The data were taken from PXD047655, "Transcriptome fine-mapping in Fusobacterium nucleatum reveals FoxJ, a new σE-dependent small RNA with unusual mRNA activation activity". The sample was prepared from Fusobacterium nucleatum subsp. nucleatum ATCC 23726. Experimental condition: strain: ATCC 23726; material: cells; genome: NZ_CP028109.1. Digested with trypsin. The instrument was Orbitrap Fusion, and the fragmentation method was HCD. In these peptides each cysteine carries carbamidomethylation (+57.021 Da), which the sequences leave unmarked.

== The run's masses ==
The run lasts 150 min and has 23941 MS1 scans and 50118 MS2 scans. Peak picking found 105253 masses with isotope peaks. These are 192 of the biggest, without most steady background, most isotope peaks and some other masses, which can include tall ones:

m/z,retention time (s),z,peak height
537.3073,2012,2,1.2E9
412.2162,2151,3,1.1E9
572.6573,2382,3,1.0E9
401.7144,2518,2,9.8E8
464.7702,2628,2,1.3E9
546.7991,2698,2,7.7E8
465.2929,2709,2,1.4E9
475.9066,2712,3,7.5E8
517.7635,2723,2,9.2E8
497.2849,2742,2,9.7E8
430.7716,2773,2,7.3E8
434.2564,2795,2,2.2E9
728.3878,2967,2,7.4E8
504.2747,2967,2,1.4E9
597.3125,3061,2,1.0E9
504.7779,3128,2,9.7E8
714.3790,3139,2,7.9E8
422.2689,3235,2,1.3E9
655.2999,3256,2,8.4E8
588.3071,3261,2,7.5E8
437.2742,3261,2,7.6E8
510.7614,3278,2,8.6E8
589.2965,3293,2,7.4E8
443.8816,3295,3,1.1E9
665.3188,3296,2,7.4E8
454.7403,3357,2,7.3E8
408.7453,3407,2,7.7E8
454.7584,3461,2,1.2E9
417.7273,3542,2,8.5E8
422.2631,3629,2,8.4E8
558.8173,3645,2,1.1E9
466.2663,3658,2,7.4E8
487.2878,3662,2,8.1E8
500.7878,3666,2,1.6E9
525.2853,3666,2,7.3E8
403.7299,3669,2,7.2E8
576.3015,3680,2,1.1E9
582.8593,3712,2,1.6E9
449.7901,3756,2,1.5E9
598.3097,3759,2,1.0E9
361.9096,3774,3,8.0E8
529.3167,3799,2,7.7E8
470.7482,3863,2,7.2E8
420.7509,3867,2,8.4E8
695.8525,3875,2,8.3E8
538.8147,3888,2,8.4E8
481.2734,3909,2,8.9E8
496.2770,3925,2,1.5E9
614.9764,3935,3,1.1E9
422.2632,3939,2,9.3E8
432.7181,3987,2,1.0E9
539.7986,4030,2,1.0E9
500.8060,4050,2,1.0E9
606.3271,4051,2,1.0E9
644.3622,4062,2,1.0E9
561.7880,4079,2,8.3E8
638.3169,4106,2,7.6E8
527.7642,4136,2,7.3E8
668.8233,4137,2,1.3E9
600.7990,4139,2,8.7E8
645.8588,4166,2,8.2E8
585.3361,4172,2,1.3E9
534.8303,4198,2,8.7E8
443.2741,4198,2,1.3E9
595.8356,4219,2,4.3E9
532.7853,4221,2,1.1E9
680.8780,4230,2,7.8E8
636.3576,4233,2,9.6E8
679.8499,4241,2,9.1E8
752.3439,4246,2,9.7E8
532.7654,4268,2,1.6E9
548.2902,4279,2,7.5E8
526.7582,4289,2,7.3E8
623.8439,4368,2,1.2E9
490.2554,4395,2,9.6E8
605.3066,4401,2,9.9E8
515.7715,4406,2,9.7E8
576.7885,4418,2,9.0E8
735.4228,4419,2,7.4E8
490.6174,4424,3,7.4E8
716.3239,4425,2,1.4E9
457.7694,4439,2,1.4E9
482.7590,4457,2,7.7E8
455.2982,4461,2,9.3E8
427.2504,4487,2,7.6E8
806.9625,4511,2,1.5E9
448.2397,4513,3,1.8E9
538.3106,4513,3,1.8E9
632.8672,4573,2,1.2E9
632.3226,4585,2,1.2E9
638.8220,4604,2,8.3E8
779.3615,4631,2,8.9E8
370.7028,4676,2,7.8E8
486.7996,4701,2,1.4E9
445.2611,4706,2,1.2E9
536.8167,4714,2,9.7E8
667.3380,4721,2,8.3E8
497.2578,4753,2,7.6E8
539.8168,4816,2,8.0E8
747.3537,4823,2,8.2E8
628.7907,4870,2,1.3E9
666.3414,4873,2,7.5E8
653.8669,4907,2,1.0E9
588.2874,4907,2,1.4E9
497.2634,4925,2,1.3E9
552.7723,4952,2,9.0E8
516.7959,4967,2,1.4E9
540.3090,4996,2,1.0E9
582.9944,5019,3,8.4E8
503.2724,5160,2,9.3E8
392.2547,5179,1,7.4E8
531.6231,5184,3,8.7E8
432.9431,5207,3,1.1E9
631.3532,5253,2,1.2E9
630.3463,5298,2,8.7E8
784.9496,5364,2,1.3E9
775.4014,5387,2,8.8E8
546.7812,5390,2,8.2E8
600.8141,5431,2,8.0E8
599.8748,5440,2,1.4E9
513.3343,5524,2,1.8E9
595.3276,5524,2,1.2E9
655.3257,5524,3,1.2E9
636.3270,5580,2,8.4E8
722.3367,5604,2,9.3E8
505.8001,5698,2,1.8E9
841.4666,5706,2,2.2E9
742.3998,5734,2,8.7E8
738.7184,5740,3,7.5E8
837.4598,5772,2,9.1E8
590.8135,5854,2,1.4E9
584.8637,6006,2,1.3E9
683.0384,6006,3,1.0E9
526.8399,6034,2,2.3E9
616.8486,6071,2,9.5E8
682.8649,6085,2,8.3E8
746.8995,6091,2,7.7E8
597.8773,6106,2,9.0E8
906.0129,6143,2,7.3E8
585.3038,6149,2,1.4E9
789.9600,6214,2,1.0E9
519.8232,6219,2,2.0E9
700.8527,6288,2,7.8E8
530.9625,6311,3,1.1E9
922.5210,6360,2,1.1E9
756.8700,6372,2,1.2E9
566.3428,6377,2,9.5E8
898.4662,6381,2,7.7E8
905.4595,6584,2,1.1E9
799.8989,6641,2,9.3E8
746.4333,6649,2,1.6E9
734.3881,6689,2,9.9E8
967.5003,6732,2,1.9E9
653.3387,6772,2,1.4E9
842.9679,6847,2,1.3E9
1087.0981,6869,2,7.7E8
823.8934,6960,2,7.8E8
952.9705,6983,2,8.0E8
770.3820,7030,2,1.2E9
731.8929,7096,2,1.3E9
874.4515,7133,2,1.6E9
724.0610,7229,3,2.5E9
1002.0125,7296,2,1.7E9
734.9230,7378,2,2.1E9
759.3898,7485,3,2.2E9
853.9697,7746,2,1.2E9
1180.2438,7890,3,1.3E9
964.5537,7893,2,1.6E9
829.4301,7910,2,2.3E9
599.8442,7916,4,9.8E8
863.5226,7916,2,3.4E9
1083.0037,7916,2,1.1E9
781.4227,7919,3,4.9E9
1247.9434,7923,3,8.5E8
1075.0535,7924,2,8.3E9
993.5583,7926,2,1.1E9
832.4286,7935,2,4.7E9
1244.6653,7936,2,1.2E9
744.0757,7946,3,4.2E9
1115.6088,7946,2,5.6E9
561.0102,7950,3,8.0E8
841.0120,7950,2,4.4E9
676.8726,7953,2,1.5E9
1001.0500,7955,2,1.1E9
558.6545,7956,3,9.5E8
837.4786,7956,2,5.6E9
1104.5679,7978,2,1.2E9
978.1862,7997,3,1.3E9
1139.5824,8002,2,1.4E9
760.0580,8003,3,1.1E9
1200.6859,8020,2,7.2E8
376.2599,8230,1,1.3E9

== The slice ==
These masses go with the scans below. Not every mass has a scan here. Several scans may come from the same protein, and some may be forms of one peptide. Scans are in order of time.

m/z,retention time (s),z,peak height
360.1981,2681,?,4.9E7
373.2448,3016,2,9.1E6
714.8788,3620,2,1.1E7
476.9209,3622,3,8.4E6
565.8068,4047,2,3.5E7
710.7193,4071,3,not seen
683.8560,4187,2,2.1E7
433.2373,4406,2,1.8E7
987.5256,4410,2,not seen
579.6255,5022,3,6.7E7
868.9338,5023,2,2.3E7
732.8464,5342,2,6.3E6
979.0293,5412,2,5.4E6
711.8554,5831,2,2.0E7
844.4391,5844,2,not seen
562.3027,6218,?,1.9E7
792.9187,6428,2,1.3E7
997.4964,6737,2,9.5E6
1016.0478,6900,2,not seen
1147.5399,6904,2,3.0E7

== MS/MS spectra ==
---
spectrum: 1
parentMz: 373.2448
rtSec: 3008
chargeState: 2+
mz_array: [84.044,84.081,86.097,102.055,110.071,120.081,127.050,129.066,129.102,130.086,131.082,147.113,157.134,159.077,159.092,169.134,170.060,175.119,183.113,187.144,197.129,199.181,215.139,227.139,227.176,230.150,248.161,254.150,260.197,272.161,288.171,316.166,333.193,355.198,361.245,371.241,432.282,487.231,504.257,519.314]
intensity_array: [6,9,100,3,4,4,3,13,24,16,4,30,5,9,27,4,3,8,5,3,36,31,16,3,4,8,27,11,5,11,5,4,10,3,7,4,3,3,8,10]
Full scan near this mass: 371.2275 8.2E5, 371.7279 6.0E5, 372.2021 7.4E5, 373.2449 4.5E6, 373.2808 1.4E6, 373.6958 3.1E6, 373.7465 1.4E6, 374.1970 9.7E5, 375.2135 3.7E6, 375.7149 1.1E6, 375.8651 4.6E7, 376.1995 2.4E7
Proposed peptide: IISALTK
Probability: 0.90
Other candidates: SIALLTK, probability 0.05
The evidence is split between these peptides.
Annotation for the leading candidate: 84.08 = immonium K-NH3; 86.10 = immonium L/I; 129.10 = y1-H2O; 130.09 = y1-NH3; 131.08 = internal SA-CO; 147.11 = y1; 159.08 = internal SA; 187.14 = internal LT-CO; 197.13 = internal LT-H2O; 199.18 = a2; 215.14 = internal LT; 227.18 = b2; 230.15 = y2-H2O; 248.16 = y2; 254.15 = internal ISA-H2O; 272.16 = internal ISA; 361.25 = y3; 432.28 = y4; 519.31 = y5

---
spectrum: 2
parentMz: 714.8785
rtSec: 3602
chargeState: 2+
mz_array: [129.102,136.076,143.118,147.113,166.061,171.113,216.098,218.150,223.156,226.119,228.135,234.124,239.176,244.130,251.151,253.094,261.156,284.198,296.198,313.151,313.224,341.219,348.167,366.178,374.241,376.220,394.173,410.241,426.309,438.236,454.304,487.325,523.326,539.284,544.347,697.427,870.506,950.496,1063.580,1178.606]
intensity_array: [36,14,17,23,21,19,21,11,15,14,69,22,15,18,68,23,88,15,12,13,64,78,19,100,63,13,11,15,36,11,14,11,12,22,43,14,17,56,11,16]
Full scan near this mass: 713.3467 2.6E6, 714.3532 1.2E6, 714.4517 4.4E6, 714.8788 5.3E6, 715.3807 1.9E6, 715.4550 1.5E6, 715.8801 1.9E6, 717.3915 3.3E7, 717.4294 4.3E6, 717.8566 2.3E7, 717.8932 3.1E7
Proposed peptide: LHDIPNTVYSAAK
Probability: 0.99
Annotation: 129.10 = y1-H2O; 136.08 = immonium Y; 147.11 = y1; 218.15 = y2; 223.16 = a2; 251.15 = b2; 313.15 = internal PNT; 348.17 = b3-H2O; 366.18 = b3; 376.22 = y4; 539.28 = y5; 950.50 = y9; 1063.58 = y10; 1178.61 = y11

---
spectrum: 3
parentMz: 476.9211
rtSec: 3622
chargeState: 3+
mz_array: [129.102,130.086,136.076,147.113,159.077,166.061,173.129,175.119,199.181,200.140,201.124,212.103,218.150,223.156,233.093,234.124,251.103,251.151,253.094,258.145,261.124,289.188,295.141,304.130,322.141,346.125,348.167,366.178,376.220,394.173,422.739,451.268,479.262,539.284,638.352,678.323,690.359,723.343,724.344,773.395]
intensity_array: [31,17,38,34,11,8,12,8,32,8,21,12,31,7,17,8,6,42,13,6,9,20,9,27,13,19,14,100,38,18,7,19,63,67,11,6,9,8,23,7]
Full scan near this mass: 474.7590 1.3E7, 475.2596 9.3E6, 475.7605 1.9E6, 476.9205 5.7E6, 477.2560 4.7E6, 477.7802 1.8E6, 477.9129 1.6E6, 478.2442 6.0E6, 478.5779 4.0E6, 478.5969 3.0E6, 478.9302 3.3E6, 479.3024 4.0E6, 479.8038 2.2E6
Same neutral mass as scan 2, in a different charge state and at about the same time. The peaks in common include scan 2's b2, b3, y1, y2, y4 and y5.
Proposed peptide: LHDIPNTVYSAAK
Probability: 0.99
Annotation: 129.10 = y1-H2O; 130.09 = y1-NH3; 136.08 = immonium Y; 147.11 = y1; 159.08 = internal SA; 200.14 = y2-H2O; 201.12 = y2-NH3; 212.10 = internal PN; 218.15 = y2; 223.16 = a2; 233.09 = internal YS-H2O; 251.10 = internal YS; 251.15 = b2; 253.09 = internal HD; 289.19 = y3; 304.13 = internal YSA-H2O; 322.14 = internal YSA; 348.17 = b3-H2O; 366.18 = b3; 376.22 = y4; 451.27 = a4; 479.26 = b4; 539.28 = y5; 638.35 = y6; 690.36 = b6; 773.40 = b7-H2O

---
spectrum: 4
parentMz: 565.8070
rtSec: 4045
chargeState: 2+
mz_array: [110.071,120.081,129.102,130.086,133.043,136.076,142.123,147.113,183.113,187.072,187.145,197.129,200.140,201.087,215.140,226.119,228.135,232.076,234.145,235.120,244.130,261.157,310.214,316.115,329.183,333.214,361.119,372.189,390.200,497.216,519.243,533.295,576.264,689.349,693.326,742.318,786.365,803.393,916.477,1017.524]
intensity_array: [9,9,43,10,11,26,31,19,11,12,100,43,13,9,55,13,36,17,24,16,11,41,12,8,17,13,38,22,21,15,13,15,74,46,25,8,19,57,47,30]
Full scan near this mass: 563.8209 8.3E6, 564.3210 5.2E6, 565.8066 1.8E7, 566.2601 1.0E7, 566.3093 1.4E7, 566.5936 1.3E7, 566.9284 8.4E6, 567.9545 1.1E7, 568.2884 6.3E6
Proposed peptide: ITLNLGEENK
Probability: 0.99
Annotation: 129.10 = y1-H2O; 130.09 = y1-NH3; 147.11 = y1; 187.07 = internal GE; 187.15 = a2; 197.13 = b2-H2O; 200.14 = internal LN-CO; 215.14 = b2; 228.14 = internal LN; 244.13 = y2-NH3; 261.16 = y2; 310.21 = b3-H2O; 316.12 = internal GEE; 329.18 = internal TLN; 372.19 = y3-H2O; 390.20 = y3; 519.24 = y4; 576.26 = y5; 689.35 = y6; 786.37 = y7-NH3; 803.39 = y7; 916.48 = y8; 1017.52 = y9
Apparently also in the isolation window: GSTPHFDYVCAEVSK, charge 3, m/z 566.26; its peaks: 234.15 = y2; 333.21 = y3; 533.30 = y5; 693.33 = y6; 742.32 = b7

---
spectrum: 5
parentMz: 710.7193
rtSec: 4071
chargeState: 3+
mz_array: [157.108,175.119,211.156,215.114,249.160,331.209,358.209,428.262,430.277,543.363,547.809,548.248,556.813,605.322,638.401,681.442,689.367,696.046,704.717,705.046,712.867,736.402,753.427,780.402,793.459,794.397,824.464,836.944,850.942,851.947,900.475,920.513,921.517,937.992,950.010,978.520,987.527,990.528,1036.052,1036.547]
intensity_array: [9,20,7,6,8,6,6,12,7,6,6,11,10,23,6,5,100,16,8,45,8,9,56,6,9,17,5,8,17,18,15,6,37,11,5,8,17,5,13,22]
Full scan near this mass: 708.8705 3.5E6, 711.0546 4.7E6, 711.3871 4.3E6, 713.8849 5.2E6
Proposed peptide: RVATPIDANRDGASYIVVGR
Probability: 0.99
Annotation: 157.11 = y1-H2O; 175.12 = y1; 215.11 = y2-NH3; 331.21 = y3; 428.26 = b4; 430.28 = y4; 543.36 = y5; 547.81 = b10 2+; 605.32 = b11 2+; 638.40 = b6; 689.37 = y13 2+; 704.72 = prec-H2O 3+; 705.05 = prec-NH3 3+; 712.87 = b14 2+; 736.40 = b7-NH3; 753.43 = b7; 793.46 = y7; 794.40 = b15 2+; 824.46 = b8; 850.94 = b16 2+; 851.95 = y16 2+; 900.48 = b17 2+; 921.52 = y9; 937.99 = y18 2+; 950.01 = b18 2+; 978.52 = b19 2+; 987.53 = y19 2+; 1036.55 = y10

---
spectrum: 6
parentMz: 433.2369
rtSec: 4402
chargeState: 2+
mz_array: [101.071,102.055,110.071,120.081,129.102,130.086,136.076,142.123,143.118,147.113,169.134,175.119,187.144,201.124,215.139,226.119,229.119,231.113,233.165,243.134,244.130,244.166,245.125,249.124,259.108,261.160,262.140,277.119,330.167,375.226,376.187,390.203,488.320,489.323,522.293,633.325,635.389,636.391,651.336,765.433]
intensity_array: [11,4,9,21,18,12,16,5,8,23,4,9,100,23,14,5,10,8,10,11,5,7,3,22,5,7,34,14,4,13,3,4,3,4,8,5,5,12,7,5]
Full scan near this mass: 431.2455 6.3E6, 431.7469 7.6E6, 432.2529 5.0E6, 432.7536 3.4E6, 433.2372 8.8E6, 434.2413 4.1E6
Proposed peptide: TLEFLDK
Probability: 0.99
Annotation: 102.06 = immonium E; 120.08 = immonium F; 129.10 = y1-H2O; 130.09 = y1-NH3; 147.11 = y1; 187.14 = a2; 201.12 = internal LD-CO; 215.14 = b2; 229.12 = internal LD; 233.17 = internal FL-CO; 243.13 = internal LE; 244.13 = y2-H2O; 249.12 = internal EF-CO; 259.11 = internal EF-H2O; 261.16 = internal FL; 262.14 = y2; 277.12 = internal EF; 375.23 = y3; 376.19 = internal FLD; 390.20 = internal LEF; 522.29 = y4; 633.33 = y5-H2O; 651.34 = y5

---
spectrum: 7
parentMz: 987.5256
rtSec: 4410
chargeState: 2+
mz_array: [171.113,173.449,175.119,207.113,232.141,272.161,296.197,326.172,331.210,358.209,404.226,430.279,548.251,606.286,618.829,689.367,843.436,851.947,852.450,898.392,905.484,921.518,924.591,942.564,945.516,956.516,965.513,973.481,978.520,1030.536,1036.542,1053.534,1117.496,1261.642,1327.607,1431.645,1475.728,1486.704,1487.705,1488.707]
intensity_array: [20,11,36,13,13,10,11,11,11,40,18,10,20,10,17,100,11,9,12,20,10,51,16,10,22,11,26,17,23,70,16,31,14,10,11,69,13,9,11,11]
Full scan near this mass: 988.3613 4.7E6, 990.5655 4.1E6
Relative to scan 5, the neutral mass is about 156.10 Da lighter. The peaks in common include that scan's y1, y3, y4, y9, y10, y13 2+ and y16 2+. Moved by the same mass: that scan's b4 to 272.16 (b3 here).
Proposed peptide: VATPIDANRDGASYIVVGR
Probability: 0.99
Annotation: 171.11 = b2; 175.12 = y1; 232.14 = y2; 272.16 = b3; 326.17 = internal PID; 331.21 = y3; 430.28 = y4; 689.37 = y13 2+; 843.44 = y16-NH3 2+; 851.95 = y16 2+; 852.45 = y16 2+ 13C; 921.52 = y9; 978.52 = prec-H2O 2+; 1036.54 = y10; 1053.53 = b10; 1475.73 = y14-NH3

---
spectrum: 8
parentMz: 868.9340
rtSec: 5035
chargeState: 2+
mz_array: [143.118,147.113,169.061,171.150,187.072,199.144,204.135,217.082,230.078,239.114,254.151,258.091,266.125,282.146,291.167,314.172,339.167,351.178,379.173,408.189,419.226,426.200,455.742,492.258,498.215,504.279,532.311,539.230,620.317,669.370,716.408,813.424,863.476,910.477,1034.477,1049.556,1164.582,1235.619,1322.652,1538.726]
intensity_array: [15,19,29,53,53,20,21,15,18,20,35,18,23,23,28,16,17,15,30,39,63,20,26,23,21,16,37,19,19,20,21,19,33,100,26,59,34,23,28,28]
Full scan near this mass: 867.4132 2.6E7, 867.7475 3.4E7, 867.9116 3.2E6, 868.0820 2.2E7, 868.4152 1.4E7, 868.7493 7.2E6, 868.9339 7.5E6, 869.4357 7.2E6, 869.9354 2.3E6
Proposed peptide: VVDTSADWFNIRGEK
Probability: 0.99
Annotation: 147.11 = y1; 171.15 = a2; 199.14 = b2; 314.17 = b3; 716.41 = y6; 863.48 = y7; 1049.56 = y8; 1164.58 = y9; 1235.62 = y10; 1322.65 = y11; 1538.73 = y13

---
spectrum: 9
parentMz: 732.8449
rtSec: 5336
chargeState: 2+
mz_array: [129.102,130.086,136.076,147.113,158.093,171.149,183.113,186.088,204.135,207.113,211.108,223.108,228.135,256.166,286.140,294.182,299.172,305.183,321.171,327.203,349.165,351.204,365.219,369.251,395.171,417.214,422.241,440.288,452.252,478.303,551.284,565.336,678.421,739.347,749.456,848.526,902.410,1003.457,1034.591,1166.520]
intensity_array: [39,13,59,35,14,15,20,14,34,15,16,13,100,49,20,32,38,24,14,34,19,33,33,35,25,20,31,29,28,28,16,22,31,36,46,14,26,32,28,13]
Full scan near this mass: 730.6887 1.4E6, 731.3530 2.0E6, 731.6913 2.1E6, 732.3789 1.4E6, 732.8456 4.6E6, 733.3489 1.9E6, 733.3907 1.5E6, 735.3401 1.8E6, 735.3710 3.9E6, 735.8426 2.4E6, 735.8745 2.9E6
Proposed peptide: INAYTYGMEAFGK
Probability: 0.99
Annotation: 129.10 = y1-H2O; 130.09 = y1-NH3; 136.08 = immonium Y; 147.11 = y1; 158.09 = internal NA-CO; 186.09 = internal NA; 204.14 = y2; 211.11 = b2-NH3; 228.14 = b2; 299.17 = b3; 351.20 = y3; 422.24 = y4; 551.28 = y5; 739.35 = y7; 902.41 = y8; 1003.46 = y9; 1166.52 = y10

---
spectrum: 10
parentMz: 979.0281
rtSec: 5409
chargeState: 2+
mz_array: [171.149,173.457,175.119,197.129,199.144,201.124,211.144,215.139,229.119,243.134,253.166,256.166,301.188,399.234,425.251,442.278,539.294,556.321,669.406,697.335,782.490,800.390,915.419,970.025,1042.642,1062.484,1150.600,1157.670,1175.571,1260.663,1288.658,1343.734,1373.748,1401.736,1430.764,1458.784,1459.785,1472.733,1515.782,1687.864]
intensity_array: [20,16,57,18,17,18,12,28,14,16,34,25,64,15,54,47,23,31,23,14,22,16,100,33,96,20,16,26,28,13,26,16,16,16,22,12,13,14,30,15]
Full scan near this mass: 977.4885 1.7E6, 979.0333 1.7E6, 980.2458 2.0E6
Proposed peptide: IREQSGEDFIIINPGIR
Probability: 0.99
Annotation: 175.12 = y1; 253.17 = b2-NH3; 399.23 = b3; 425.25 = y4-NH3; 442.28 = y4; 539.29 = y5-NH3; 556.32 = y5; 669.41 = y6; 782.49 = y7; 800.39 = b7; 915.42 = b8; 970.03 = prec-H2O 2+; 1042.64 = y9; 1062.48 = b9; 1157.67 = y10; 1175.57 = b10; 1260.66 = a11; 1288.66 = b11; 1343.73 = y12; 1373.75 = a12; 1401.74 = b12; 1430.76 = y13; 1515.78 = b13; 1687.86 = y15

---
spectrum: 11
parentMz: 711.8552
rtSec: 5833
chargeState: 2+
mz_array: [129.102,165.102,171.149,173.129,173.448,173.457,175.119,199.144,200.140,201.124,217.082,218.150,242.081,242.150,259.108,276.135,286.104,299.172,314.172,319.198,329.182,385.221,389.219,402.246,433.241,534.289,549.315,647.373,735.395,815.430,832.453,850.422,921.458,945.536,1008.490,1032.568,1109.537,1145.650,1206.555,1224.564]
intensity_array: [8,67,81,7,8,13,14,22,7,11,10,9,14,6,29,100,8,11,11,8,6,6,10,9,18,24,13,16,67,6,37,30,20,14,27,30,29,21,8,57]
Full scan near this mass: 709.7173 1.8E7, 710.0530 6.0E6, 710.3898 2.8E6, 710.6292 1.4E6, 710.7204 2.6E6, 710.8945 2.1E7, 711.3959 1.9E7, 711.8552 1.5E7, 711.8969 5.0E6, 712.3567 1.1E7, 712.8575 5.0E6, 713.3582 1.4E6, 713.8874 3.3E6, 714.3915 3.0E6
Compared with scan 8, the neutral mass is about 314.16 Da lighter. Recurring here: scan 8's b2 and b3. Shifted by that mass: scan 8's y6 to 402.25 (y3 here), y7 to 549.32 (y4 here), y8 to 735.40 (y5 here), y9 to 850.42 (y6 here), y10 to 921.46 (y7 here).
Proposed peptide: VVDTSADWFNIR
Probability: 0.99
Annotation: 171.15 = a2; 175.12 = y1; 199.14 = b2; 217.08 = internal DT; 314.17 = b3; 385.22 = y3-NH3; 402.25 = y3; 549.32 = y4; 735.40 = y5; 850.42 = y6; 921.46 = y7; 1008.49 = y8; 1109.54 = y9; 1206.56 = y10-H2O; 1224.56 = y10
Apparently also in the isolation window: FQLSLGQLTNTAK, charge 2, m/z 710.89; its peaks: 218.15 = y2; 276.14 = b2; 319.20 = y3; 389.22 = b3; 433.24 = y4; 534.29 = y5; 647.37 = y6; 832.45 = y8; 945.54 = y9; 1032.57 = y10; 1145.65 = y11

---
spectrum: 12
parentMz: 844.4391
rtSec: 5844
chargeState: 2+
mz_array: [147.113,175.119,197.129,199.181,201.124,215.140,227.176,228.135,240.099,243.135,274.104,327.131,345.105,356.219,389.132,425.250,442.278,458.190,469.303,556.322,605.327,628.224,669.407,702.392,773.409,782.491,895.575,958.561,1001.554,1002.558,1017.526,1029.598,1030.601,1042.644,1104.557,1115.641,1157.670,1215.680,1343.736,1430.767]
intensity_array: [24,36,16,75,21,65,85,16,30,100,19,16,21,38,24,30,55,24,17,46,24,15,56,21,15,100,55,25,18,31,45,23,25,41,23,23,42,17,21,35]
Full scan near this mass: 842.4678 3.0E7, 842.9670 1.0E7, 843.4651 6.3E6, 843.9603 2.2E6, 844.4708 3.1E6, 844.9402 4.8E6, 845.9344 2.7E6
Relative to scan 10, the neutral mass is about 269.18 Da lighter. The peaks in common include scan 10's y4, y5, y6, y7, y9, y10, y12 and y13.
Proposed peptide: EQSGEDFIIINPGIR
Probability: 0.99
Annotation: 175.12 = y1; 228.14 = internal IN; 240.10 = b2-H2O; 274.10 = internal SGE; 327.13 = b3-H2O; 389.13 = internal SGED; 425.25 = y4-NH3; 442.28 = y4; 556.32 = y5; 628.22 = b6-H2O; 669.41 = y6; 782.49 = y7; 895.58 = y8; 1042.64 = y9; 1157.67 = y10; 1343.74 = y12; 1430.77 = y13
Apparently also in the isolation window: ILLELSPSLDGTVNSK, charge 2, m/z 843.47; its peaks: 147.11 = y1; 227.18 = b2; 469.30 = b4; 605.33 = y6; 1017.53 = y10; 1104.56 = y11

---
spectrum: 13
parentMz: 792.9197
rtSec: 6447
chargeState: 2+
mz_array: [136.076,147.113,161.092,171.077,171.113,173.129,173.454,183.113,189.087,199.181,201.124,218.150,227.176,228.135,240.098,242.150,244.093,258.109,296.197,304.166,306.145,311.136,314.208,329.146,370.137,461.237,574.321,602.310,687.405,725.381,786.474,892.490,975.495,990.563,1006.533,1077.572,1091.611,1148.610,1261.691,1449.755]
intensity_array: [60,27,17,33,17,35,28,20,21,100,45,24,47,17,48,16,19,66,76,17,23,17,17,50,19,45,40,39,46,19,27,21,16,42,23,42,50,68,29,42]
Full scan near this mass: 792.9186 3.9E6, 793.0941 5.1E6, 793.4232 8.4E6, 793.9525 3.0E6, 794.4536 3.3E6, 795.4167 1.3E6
Proposed peptide: STSAFTGFVLLNEAK
Probability: 0.99
Annotation: 147.11 = y1; 161.09 = a2; 171.08 = b2-H2O; 189.09 = b2; 201.12 = y2-NH3; 218.15 = y2; 258.11 = b3-H2O; 304.17 = internal GFV; 306.15 = internal SAF; 329.15 = b4-H2O; 461.24 = y4; 574.32 = y5; 687.41 = y6; 786.47 = y7; 990.56 = y9; 1091.61 = y10

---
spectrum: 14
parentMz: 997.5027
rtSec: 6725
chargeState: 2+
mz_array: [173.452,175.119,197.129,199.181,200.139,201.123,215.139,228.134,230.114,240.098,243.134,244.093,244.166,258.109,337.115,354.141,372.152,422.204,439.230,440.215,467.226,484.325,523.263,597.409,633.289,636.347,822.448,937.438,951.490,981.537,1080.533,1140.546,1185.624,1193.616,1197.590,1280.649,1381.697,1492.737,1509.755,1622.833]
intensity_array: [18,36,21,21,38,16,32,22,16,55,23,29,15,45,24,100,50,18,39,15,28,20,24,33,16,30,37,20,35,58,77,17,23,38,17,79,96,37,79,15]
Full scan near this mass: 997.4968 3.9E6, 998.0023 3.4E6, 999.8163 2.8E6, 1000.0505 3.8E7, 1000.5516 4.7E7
Proposed peptide: EQNIQTSIEESVLNYAR
Probability: 0.90
Annotation: 175.12 = y1; 200.14 = internal NI-CO; 201.12 = internal SI; 215.14 = internal IE-CO; 228.13 = internal NI; 230.11 = a2; 240.10 = b2-H2O; 243.13 = internal IE; 258.11 = b2; 354.14 = b3-H2O; 372.15 = b3; 467.23 = b4-H2O; 523.26 = y4; 636.35 = y5; 822.45 = y7; 951.49 = y8; 1080.53 = y9; 1193.62 = y10; 1280.65 = y11; 1381.70 = y12; 1492.74 = y13-NH3; 1509.76 = y13; 1622.83 = y14

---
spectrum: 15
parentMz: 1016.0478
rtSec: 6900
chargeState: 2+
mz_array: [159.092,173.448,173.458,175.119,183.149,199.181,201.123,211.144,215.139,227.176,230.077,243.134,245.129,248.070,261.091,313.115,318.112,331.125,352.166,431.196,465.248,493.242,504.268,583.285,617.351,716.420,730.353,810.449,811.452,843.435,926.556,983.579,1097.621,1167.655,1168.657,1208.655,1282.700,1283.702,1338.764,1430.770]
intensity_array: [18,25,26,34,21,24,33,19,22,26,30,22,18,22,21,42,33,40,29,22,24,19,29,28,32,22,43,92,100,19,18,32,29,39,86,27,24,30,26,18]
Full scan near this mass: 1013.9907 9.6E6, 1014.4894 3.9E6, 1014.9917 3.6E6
Proposed peptide: VGMELYLQNGPIVIDEIK
Probability: 0.90
Annotation: 504.27 = y4; 617.35 = y5; 716.42 = y6; 926.56 = y8; 983.58 = y9; 1097.62 = y10; 1208.66 = y11-NH3; 1338.76 = y12

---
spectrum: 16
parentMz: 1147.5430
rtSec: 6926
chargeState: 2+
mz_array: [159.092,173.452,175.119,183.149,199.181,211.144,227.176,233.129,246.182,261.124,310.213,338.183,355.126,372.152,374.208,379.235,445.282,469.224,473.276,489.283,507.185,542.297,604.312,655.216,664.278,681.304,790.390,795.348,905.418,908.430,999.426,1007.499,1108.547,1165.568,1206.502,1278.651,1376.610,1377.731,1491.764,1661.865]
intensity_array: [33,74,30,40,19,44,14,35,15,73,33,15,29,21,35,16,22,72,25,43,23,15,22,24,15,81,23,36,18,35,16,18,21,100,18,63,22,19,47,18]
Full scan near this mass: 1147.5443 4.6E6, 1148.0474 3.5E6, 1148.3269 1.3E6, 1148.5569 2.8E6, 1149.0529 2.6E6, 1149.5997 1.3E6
Proposed peptide: QENCTGINVLGTVLNPDMYR
Probability: 0.90
Annotation: 175.12 = y1; 338.18 = y2; 355.13 = b3-NH3; 372.15 = b3; 469.22 = y3; 664.28 = y5-NH3; 681.30 = y5; 795.35 = y6; 908.43 = y7; 999.43 = b9-NH3; 1007.50 = y8; 1108.55 = y9; 1165.57 = y10; 1278.65 = y11; 1377.73 = y12; 1491.76 = y13; 1661.87 = y15
Apparently also in the isolation window: YPIVSIEDGLGEDDWDGWVK, charge 2, m/z 1147.04; its peaks: 246.18 = y2; 261.12 = b2; 374.21 = b3; 473.28 = b4; 489.28 = y4; 604.31 = y5; 790.39 = y6; 905.42 = y7; 1206.50 = y10; 1376.61 = y12

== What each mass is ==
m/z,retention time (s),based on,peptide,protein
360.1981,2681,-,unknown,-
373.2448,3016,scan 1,IISALTK,DUF4261 domain-containing protein (D5RFQ5)
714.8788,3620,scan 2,LHDIPNTVYSAAK,pyrF
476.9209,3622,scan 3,LHDIPNTVYSAAK,pyrF
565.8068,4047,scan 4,ITLNLGEENK,DUF4261 domain-containing protein (D5RFQ5)
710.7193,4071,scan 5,RVATPIDANRDGASYIVVGR,pyrF
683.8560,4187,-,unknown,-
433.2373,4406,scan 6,TLEFLDK,pyrF
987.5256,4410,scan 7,VATPIDANRDGASYIVVGR,pyrF
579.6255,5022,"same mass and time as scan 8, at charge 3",VVDTSADWFNIRGEK,Autotransporter domain-containing protein (A0ABN5J5C8)
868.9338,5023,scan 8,VVDTSADWFNIRGEK,Autotransporter domain-containing protein (A0ABN5J5C8)
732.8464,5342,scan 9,INAYTYGMEAFGK,DUF4261 domain-containing protein (D5RFQ5)
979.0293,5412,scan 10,IREQSGEDFIIINPGIR,pyrF
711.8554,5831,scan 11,VVDTSADWFNIR,Autotransporter domain-containing protein (A0ABN5J5C8)
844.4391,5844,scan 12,EQSGEDFIIINPGIR,pyrF
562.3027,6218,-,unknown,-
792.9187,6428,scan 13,STSAFTGFVLLNEAK,DUF4261 domain-containing protein (D5RFQ5)
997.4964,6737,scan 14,EQNIQTSIEESVLNYAR,pyrF
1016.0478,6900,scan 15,VGMELYLQNGPIVIDEIK,pyrF
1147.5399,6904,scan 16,QENCTGINVLGTVLNPDMYR,DUF4261 domain-containing protein (D5RFQ5)

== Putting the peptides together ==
- Scans 1, 4, 9, 13 and 16: 5 peptides of DUF4261 domain-containing protein (HMPREF0397_2040, D5RFQ5). These scans cover residues 2-16, 32-41, 113-139 and 169-181 of its 247 residues.
- Scans 2, 3, 5, 6, 7, 10, 12, 14 and 15: 8 peptides of Orotidine 5'-phosphate decarboxylase (pyrF, D5RC83). These scans cover residues 17-23, 33-50, 62-74, 128-144, 164-180 and 191-210 of its 237 residues.
- Scans 8 and 11: 2 peptides of Autotransporter domain-containing protein (C7Y58_00295, A0ABN5J5C8). These scans cover residues 2302-2316 of its 2361 residues.